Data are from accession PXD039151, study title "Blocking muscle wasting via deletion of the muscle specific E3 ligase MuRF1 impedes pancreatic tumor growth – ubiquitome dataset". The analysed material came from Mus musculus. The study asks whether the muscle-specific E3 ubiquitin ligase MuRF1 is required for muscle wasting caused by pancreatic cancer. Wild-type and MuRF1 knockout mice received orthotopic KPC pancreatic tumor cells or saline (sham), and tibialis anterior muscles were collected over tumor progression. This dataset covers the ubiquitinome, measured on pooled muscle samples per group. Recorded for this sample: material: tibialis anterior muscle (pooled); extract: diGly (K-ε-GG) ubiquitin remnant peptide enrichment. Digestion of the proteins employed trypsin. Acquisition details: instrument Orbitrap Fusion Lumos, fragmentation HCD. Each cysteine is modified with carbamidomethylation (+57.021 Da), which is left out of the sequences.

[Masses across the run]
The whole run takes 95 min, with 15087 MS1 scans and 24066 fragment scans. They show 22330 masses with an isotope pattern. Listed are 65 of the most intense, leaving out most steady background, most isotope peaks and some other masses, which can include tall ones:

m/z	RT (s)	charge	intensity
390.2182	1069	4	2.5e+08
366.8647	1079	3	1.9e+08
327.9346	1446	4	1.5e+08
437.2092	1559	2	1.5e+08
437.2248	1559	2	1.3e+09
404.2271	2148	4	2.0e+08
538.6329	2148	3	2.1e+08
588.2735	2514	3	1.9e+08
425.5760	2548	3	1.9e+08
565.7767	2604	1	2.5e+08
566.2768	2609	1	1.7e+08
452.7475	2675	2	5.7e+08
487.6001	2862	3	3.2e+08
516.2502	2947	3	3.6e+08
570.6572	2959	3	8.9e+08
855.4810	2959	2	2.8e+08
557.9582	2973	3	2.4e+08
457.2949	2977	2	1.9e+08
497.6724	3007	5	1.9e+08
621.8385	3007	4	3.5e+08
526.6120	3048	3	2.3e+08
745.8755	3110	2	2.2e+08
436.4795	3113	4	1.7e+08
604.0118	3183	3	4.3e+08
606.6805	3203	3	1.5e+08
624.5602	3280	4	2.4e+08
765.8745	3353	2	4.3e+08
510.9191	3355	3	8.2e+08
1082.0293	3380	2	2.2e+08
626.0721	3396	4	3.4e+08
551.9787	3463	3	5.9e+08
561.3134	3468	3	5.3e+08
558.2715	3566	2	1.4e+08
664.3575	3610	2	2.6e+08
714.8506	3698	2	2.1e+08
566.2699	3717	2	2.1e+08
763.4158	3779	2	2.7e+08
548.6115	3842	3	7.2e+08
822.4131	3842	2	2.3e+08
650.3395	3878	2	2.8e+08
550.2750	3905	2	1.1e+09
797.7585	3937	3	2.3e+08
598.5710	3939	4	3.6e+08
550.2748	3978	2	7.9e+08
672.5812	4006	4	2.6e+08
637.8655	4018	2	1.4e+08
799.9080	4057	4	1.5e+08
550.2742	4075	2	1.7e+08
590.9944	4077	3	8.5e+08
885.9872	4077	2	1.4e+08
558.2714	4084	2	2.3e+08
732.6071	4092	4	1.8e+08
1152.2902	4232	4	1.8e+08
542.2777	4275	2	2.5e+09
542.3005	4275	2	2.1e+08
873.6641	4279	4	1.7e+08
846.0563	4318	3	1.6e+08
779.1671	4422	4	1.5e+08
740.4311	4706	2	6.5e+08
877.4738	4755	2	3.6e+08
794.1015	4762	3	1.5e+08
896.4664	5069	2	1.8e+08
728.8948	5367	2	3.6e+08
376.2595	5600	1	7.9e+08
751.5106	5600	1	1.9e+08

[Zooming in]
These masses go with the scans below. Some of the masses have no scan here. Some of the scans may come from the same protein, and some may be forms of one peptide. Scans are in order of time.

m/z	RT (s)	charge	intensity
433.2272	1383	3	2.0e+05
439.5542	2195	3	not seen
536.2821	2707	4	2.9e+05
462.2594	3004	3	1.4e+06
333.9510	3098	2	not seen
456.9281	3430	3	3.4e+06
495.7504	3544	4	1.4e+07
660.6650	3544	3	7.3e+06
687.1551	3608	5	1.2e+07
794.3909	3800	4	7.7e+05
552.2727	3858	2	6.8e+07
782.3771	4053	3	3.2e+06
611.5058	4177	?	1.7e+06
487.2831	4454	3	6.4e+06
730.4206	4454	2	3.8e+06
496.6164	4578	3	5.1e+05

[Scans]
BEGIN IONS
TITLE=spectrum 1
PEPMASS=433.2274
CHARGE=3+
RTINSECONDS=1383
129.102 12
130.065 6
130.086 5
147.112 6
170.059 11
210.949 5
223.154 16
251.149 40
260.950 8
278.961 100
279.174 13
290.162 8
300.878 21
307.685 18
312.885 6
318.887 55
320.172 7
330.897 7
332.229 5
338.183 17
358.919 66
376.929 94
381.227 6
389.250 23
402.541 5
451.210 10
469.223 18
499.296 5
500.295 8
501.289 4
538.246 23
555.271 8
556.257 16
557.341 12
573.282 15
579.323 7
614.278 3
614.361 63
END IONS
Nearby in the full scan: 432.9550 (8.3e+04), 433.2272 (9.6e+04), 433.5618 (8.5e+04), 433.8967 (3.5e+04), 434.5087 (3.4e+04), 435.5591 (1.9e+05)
Labelled peaks:
- y(1)-H2O, 129.102
- y(1)-NH3, 130.086
- y(1), 147.112
- a(2), 223.154
- b(2), 251.149
- y(4)^2, 307.685
- b(3)-H2O, 320.172
- b(3), 338.183
- y(2), 389.250
- b(4)-H2O, 451.210
- b(4), 469.223
- y(3)-H2O, 499.296
- b(5)-H2O, 538.246
- b(5), 556.257
- y(4), 614.361
Peptide: HLSMSQPQK(+114.04)K
P(correct): 99%

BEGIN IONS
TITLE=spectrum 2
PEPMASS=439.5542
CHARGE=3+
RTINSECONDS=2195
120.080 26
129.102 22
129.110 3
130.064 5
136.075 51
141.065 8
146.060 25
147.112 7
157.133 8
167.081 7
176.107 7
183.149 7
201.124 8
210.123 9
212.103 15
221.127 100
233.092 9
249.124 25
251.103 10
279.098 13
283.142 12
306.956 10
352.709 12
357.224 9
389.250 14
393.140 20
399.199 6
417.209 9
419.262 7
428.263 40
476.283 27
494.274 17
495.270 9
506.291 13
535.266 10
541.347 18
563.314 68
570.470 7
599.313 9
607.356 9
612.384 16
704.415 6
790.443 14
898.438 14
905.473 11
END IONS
Labelled peaks:
- immonium F, 120.080
- y(1)-H2O, 129.102
- immonium Y, 136.075
- y(1), 147.112
- int(LS), 201.124
- a(2), 221.127
- b(2), 249.124
- int(YD-CO), 251.103
- int(YD), 279.098
- y(2), 389.250
- int(YDN), 393.140
- int(SSK(+114.04)-H2O), 399.199
- int(SSK(+114.04)), 417.209
- y(3), 476.283
- y(4), 563.314
- y(6), 790.443
- y(7), 905.473
Peptide: TFYDNLSSK(+114.04)K
P(correct): 99%

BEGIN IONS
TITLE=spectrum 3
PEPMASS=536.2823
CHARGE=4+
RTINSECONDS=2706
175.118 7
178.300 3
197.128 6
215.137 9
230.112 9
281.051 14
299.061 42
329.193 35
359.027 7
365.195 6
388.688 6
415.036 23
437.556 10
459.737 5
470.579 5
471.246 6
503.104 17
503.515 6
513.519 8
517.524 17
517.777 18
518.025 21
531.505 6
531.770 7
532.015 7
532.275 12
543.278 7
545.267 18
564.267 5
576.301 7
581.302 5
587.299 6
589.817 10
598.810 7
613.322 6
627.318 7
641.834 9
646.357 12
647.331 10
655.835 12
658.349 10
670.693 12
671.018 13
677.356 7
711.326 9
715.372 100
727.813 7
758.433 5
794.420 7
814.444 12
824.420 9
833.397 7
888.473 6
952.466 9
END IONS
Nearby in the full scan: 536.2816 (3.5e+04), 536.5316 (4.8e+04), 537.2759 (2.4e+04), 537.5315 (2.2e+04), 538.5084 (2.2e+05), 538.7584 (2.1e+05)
Labelled peaks:
- y(1), 175.118
- a(2), 215.137
- y(3), 329.193
- int(NHI), 365.195
- y(5), 545.267
- y(11)-NH3^2, 581.302
- b(9)-H2O^2, 587.299
- y(11)^2, 589.817
- y(12)^2, 646.357
- b(10)-H2O^2, 655.835
- y(6), 658.349
- y(7), 715.372
- y(8), 814.444
- b(6)-H2O, 833.397
Peptide: ELK(+114.04)DNHILNHVGLTDGPR
P(correct): 90%

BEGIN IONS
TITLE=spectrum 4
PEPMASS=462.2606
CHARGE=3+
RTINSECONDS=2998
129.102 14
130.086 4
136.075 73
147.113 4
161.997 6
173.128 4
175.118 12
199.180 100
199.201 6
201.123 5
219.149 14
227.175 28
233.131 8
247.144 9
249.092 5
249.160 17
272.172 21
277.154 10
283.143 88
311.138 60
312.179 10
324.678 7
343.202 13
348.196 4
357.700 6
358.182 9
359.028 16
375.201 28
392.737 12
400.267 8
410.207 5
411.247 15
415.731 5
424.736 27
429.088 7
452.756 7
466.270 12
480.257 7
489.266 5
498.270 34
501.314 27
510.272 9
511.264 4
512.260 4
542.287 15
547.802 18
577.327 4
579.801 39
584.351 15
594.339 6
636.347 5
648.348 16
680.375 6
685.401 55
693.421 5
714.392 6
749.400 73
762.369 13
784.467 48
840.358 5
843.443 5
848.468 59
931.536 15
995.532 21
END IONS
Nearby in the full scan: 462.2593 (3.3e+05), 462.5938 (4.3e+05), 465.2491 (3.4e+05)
Labelled peaks:
- immonium Y, 136.075
- int(VT-CO), 173.128
- y(1), 175.118
- a(2), 199.180
- int(VT), 201.123
- int(FV-CO), 219.149
- b(2), 227.175
- int(FV), 247.144
- int(TM(+15.99)), 249.092
- int(IY-CO), 249.160
- y(2), 272.172
- int(IY), 277.154
- int(YF-CO), 283.143
- int(YF), 311.138
- y(5)^2, 324.678
- y(6)-CH4SO^2, 343.202
- y(6)^2, 375.201
- y(7)-CH4SO^2, 392.737
- y(3), 400.267
- int(YFV), 410.207
- y(7)-H2O^2, 415.731
- y(7)^2, 424.736
- y(8)-CH4SO^2, 466.270
- y(8)-H2O^2, 489.266
- y(8)^2, 498.270
- y(4), 501.314
- y(9)-CH4SO^2, 547.802
- y(9)^2, 579.801
- y(5)-CH4SO, 584.351
- y(10)^2, 636.347
- y(5), 648.348
- y(6)-CH4SO, 685.401
- y(6), 749.400
- y(7)-CH4SO, 784.467
- y(7), 848.468
- y(8)-CH4SO, 931.536
- y(8), 995.532
Peptide: IIYFVTM(+15.99)TKPR
P(correct): 99%

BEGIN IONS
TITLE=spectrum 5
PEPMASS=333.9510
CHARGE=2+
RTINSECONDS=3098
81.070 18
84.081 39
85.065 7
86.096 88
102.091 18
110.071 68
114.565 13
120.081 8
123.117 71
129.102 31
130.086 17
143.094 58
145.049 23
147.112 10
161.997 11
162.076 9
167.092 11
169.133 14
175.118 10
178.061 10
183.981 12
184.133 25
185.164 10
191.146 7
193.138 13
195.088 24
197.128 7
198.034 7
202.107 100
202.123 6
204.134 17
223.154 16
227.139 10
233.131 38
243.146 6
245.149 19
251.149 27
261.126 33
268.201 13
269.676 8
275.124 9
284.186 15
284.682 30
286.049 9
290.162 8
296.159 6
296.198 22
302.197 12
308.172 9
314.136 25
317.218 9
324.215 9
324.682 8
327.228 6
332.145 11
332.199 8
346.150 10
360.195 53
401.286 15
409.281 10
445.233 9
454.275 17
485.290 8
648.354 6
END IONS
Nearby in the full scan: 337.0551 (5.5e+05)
Labelled peaks: -
Peptide: no confident match

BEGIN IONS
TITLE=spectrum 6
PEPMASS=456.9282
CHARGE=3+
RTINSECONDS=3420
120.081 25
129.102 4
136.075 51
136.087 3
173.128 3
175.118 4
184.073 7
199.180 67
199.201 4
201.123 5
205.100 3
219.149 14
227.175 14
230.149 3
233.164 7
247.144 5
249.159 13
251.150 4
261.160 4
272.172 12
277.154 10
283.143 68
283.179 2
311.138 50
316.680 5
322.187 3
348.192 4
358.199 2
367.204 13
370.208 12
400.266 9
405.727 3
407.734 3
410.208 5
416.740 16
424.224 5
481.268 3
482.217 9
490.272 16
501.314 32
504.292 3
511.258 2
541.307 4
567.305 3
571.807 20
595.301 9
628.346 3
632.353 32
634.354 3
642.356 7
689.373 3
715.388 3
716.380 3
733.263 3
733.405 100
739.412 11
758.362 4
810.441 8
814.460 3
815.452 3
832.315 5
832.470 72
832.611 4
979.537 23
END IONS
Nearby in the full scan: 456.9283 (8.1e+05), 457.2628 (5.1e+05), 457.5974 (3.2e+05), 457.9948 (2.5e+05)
Relative to scan 4, this peptide measures about 16.00 Da lighter. Shared peaks include that scan's b(2), y(1), y(2), y(3) and y(4). Moved by the same mass, divided by the ion's charge: scan 4's y(5) to 632.353, y(5)^2 to 316.680, y(6) to 733.405, y(6)^2 to 367.204, y(7) to 832.470.
Labelled peaks:
- immonium F, 120.081
- immonium Y, 136.075
- int(VT-CO), 173.128
- y(1), 175.118
- a(2), 199.180
- int(VT), 201.123
- int(FV-CO), 219.149
- b(2), 227.175
- int(TK), 230.149
- int(FV), 247.144
- int(IY-CO), 249.159
- y(2), 272.172
- int(IY), 277.154
- int(YF-CO), 283.143
- int(YF), 311.138
- y(5)^2, 316.680
- int(FVT), 348.192
- y(6)-H2O^2, 358.199
- y(6)^2, 367.204
- y(3), 400.266
- y(7)-H2O^2, 407.734
- int(YFV), 410.208
- y(7)^2, 416.740
- int(IYF), 424.224
- y(8)-H2O^2, 481.268
- y(8)^2, 490.272
- y(4), 501.314
- int(YFVT), 511.258
- y(9)^2, 571.807
- y(10)^2, 628.346
- y(5), 632.353
- y(6)-H2O, 715.388
- y(6)-NH3, 716.380
- y(6), 733.405
- y(7)-H2O, 814.460
- y(7), 832.470
- y(8), 979.537
Peptide: IIYFVTMTKPR
P(correct): 99%
Probable second peptide in the scan: IHACLYFIAPTGHSLK/4 at m/z 457.75, with b(2) 251.150, b(3) 322.187, b(4) 482.217, y(5) 541.307, b(5) 595.301, y(6) 642.356, y(7) 739.412, b(6) 758.362, y(8) 810.441

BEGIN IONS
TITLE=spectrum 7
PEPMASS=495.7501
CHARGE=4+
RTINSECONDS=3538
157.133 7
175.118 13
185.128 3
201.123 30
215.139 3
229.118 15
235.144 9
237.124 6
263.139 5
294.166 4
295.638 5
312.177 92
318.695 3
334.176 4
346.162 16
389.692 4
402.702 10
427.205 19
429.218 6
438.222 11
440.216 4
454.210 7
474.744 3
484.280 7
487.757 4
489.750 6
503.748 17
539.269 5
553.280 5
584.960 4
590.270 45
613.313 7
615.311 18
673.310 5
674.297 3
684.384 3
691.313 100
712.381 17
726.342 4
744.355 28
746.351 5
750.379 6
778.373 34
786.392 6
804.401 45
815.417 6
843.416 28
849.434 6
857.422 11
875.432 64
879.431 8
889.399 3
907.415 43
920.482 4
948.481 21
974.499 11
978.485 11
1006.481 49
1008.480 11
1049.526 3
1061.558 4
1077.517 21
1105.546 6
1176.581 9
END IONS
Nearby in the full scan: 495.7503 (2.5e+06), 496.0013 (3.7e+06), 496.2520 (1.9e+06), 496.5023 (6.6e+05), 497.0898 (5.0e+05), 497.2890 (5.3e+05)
Labelled peaks:
- int(AL-CO), 157.133
- y(1), 175.118
- int(AL), 185.128
- a(2), 201.123
- int(LT), 215.139
- b(2), 229.118
- int(YV-CO), 235.144
- int(YV), 263.139
- y(2)-H2O, 294.166
- y(4)^2, 295.638
- y(2), 312.177
- int(YVA), 334.176
- y(5)^2, 346.162
- y(6)^2, 402.702
- y(3), 427.205
- y(7)-H2O^2, 429.218
- y(7)^2, 438.222
- b(4), 484.280
- y(8)^2, 487.757
- b(8)^2, 503.748
- b(9)^2, 553.280
- y(4), 590.270
- y(5)-H2O, 673.310
- y(5)-NH3, 674.297
- a(6), 684.384
- y(5), 691.313
- b(6), 712.381
- y(6)-H2O, 786.392
- y(6), 804.401
- b(7), 843.416
- y(7)-H2O, 857.422
- y(7), 875.432
- y(8), 974.499
- a(8), 978.485
- b(8), 1006.481
- b(9), 1105.546
- b(10), 1176.581
Peptide: VEVRPMMYVALTYDHR
P(correct): 99%

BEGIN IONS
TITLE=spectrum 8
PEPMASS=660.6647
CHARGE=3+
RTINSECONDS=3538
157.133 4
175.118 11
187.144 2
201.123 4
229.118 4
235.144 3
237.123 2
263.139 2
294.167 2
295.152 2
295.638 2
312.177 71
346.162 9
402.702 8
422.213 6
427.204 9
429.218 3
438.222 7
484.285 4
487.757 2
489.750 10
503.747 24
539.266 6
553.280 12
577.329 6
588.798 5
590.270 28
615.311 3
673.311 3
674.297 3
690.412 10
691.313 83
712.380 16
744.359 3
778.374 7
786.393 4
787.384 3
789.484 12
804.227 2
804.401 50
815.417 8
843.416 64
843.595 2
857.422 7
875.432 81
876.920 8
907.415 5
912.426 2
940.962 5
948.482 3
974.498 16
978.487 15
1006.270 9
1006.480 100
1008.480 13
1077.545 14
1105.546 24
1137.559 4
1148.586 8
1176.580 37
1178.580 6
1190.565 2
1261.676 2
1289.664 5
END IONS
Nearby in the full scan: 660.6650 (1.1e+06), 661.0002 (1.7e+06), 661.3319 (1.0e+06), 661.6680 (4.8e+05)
Same neutral mass as scan 7, at another charge and at about the same time. Shared peaks include scan 7's y(5), y(5)^2, y(6), y(6)^2, y(7), y(7)^2, y(8) and y(8)^2.
Labelled peaks:
- y(1), 175.118
- a(2), 201.123
- b(2), 229.118
- int(YV-CO), 235.144
- int(YV), 263.139
- y(2)-H2O, 294.167
- y(2)-NH3, 295.152
- y(4)^2, 295.638
- y(2), 312.177
- y(5)^2, 346.162
- y(6)^2, 402.702
- b(7)^2, 422.213
- y(3), 427.204
- y(7)-H2O^2, 429.218
- y(7)^2, 438.222
- b(4), 484.285
- y(8)^2, 487.757
- b(8)^2, 503.747
- b(9)^2, 553.280
- b(10)^2, 588.798
- y(4), 590.270
- y(5)-H2O, 673.311
- y(5)-NH3, 674.297
- y(5), 691.313
- b(6), 712.380
- y(6)-H2O, 786.393
- y(6)-NH3, 787.384
- y(6), 804.401
- b(7), 843.416
- y(7)-H2O, 857.422
- y(7), 875.432
- y(15)^2, 940.962
- y(8), 974.498
- a(8), 978.487
- b(8), 1006.480
- b(9), 1105.546
- y(9), 1137.559
- a(10), 1148.586
- b(10), 1176.580
- a(11), 1261.676
- b(11), 1289.664
Peptide: VEVRPMMYVALTYDHR
P(correct): 99%

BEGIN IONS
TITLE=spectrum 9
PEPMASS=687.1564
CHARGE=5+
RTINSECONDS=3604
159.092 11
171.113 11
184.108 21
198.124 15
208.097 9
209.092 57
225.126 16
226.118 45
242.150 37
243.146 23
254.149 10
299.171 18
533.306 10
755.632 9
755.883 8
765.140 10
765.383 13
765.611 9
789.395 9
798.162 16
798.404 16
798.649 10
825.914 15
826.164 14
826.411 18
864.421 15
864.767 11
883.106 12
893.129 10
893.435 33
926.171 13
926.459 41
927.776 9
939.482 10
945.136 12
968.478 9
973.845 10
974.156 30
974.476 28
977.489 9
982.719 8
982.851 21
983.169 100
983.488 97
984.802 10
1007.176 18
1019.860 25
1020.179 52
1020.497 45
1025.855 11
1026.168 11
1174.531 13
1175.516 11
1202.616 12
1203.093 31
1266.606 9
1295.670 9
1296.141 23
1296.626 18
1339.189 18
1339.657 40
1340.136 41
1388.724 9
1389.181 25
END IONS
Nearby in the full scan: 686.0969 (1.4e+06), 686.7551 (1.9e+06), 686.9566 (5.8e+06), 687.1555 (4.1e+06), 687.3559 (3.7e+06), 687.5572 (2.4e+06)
Labelled peaks: -
Peptide: unidentified

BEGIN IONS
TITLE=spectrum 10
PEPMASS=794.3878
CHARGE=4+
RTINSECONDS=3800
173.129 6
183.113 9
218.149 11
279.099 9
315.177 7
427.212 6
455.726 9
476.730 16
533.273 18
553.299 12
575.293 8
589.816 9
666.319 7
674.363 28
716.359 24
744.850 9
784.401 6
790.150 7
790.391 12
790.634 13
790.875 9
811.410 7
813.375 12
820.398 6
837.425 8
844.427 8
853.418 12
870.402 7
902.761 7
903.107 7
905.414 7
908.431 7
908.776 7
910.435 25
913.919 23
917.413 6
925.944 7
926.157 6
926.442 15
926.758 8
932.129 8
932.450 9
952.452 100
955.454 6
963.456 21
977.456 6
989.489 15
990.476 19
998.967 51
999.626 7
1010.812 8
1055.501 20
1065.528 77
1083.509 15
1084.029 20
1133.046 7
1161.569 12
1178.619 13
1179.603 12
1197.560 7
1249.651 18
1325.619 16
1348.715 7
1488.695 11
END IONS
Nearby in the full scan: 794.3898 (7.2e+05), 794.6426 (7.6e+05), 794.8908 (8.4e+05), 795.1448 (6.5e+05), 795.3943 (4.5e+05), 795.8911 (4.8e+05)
Labelled peaks:
- y(2), 218.149
- int(YD), 279.099
- b(3), 315.177
- y(7)^2, 427.212
- y(8)^2, 455.726
- b(8)^2, 476.730
- b(9)^2, 533.273
- y(5), 553.299
- b(5), 575.293
- b(10)^2, 589.816
- y(19)^3, 666.319
- b(6), 674.363
- y(6), 716.359
- y(14)^2, 744.850
- precursor-NH3^4, 790.150
- y(15)^2, 813.375
- b(23)^3, 820.398
- b(7), 837.425
- y(7), 853.418
- y(16)^2, 870.402
- y(17)-NH3^2, 905.414
- b(25)^3, 908.431
- y(8), 910.435
- y(17)^2, 913.919
- b(26)^3, 932.129
- b(8), 952.452
- y(18)^2, 963.456
- b(18)^2, 989.489
- y(19)-NH3^2, 990.476
- y(19)^2, 998.967
- y(20)^2, 1055.501
- b(9), 1065.528
- b(20)^2, 1083.509
- b(21)^2, 1133.046
- b(22)^2, 1161.569
- b(10), 1178.619
- y(11), 1197.560
- b(11), 1249.651
- y(13), 1325.619
- b(12), 1348.715
- y(14), 1488.695
Peptide: SARPYVYDLIAVSNHYGAMGVGHYTAYAK
P(correct): 90%

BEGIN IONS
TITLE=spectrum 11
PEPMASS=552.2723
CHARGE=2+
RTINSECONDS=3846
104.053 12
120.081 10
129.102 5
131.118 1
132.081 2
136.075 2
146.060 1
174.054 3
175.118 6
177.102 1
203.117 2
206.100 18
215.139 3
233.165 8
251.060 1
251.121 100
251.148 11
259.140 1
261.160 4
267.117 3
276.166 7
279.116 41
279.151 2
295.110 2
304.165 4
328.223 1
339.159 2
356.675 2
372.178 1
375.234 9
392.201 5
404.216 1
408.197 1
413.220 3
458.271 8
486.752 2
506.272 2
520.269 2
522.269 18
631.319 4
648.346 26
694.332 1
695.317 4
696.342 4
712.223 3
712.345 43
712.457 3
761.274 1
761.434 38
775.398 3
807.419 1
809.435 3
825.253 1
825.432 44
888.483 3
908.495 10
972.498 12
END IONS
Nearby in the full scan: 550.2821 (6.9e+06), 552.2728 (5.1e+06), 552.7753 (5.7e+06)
Labelled peaks: -
Peptide: no confident match

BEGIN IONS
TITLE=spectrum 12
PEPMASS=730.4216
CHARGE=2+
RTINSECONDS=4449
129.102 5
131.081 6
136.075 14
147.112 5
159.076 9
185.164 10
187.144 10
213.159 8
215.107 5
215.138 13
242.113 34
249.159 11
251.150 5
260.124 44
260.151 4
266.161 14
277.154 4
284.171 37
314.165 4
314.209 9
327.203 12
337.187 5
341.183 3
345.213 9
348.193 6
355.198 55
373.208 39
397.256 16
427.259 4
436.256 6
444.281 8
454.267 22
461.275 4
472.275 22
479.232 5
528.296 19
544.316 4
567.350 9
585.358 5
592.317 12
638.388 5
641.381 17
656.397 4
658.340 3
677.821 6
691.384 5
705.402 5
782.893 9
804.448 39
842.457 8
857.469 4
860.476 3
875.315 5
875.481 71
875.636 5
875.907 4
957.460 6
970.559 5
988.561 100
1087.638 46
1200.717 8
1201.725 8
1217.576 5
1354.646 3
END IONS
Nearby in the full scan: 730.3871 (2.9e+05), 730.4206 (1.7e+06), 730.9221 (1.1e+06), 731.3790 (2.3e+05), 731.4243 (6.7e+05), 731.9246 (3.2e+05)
Labelled peaks:
- y(1)-H2O, 129.102
- a(2), 131.081
- immonium Y, 136.075
- y(1), 147.112
- b(2), 159.076
- int(LV-CO), 185.164
- int(TL-CO), 187.144
- int(LV), 213.159
- int(TL), 215.138
- b(3)-H2O, 242.113
- int(YL-CO), 249.159
- int(IH), 251.150
- b(3), 260.124
- y(2)-H2O, 266.161
- int(YL), 277.154
- y(2), 284.171
- int(TLV), 314.209
- a(4), 345.213
- int(LAY), 348.193
- b(4)-H2O, 355.198
- b(4), 373.208
- y(3), 397.256
- a(5), 444.281
- b(5)-H2O, 454.267
- int(LAYL), 461.275
- b(5), 472.275
- int(AYLM), 479.232
- y(4), 528.296
- y(9)^2, 544.316
- b(6)-H2O, 567.350
- b(6), 585.358
- b(7)-H2O, 638.388
- y(5), 641.381
- b(7), 656.397
- y(6), 804.448
- y(7), 875.481
- y(8), 988.561
- y(9), 1087.638
- y(10), 1200.717
- y(10)+i, 1201.725
Peptide: SATLVLAYLMIHK
P(correct): 99%

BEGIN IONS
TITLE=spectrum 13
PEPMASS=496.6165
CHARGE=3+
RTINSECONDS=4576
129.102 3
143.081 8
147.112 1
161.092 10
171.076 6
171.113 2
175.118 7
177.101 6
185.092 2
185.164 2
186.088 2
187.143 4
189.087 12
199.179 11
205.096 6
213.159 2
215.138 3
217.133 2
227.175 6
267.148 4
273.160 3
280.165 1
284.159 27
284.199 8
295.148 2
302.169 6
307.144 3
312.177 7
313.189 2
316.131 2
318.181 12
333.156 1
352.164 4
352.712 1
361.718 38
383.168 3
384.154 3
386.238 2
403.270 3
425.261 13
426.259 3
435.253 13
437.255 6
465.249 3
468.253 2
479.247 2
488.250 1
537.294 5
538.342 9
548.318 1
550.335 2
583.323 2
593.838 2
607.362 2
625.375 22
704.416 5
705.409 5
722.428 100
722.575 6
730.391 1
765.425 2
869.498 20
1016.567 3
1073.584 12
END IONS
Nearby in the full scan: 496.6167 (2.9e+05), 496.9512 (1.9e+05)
Labelled peaks:
- a(2), 161.092
- b(2)-H2O, 171.076
- int(LG), 171.113
- y(1), 175.118
- int(GF-CO), 177.101
- int(PS), 185.092
- int(TL-CO), 187.143
- b(2), 189.087
- int(LL-CO), 199.179
- int(GF), 205.096
- int(TL), 215.138
- int(LL), 227.175
- b(3)-H2O, 284.159
- y(2)-NH3, 295.148
- b(3), 302.169
- y(2), 312.177
- y(5)^2, 313.189
- int(LGF), 318.181
- int(GFF), 352.164
- y(6)-H2O^2, 352.712
- y(6)^2, 361.718
- y(3), 425.261
- y(7)^2, 435.253
- int(LGFF), 465.249
- y(9)^2, 537.294
- y(4), 538.342
- int(PSIIH), 548.318
- y(10)^2, 593.838
- y(5)-H2O, 607.362
- y(5), 625.375
- y(6)-H2O, 704.416
- y(6)-NH3, 705.409
- y(6), 722.428
- y(7), 869.498
- y(8), 1016.567
- y(9), 1073.584
Peptide: STLLGFFPSIIHR
P(correct): 99%

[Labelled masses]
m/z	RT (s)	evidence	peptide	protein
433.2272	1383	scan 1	HLSMSQPQK(+114.04)K	Usp4
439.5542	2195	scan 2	TFYDNLSSK(+114.04)K	Nt5c1a
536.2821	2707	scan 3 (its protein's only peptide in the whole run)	ELK(+114.04)DNHILNHVGLTDGPR	Scn4a (rests on one peptide)
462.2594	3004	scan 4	IIYFVTM(+15.99)TKPR	Mtnd5
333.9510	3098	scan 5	unassigned	-
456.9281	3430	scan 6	IIYFVTMTKPR	Mtnd5
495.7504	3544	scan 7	VEVRPMMYVALTYDHR	Dlst
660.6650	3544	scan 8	VEVRPMMYVALTYDHR	Dlst
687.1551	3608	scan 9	unassigned	-
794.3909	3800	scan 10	SARPYVYDLIAVSNHYGAMGVGHYTAYAK	Usp4
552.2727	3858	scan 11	unassigned	-
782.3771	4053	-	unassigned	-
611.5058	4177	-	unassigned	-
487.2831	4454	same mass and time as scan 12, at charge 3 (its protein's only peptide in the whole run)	SATLVLAYLMIHK	Dusp29 (rests on one peptide)
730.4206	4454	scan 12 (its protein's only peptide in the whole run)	SATLVLAYLMIHK	Dusp29 (rests on one peptide)
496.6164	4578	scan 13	STLLGFFPSIIHR	Mtnd5

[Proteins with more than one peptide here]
- Scans 1 and 10: 2 peptides of Ubiquitin carboxyl-terminal hydrolase 4 (Usp4, P35123). These scans cover residues 761-770 and 858-886 of its 962 residues.
- Scans 4, 6 and 13: 2 peptides of NADH-ubiquinone oxidoreductase chain 5 (Mtnd5, P03921). These scans cover residues 426-436 and 523-535 of its 607 residues.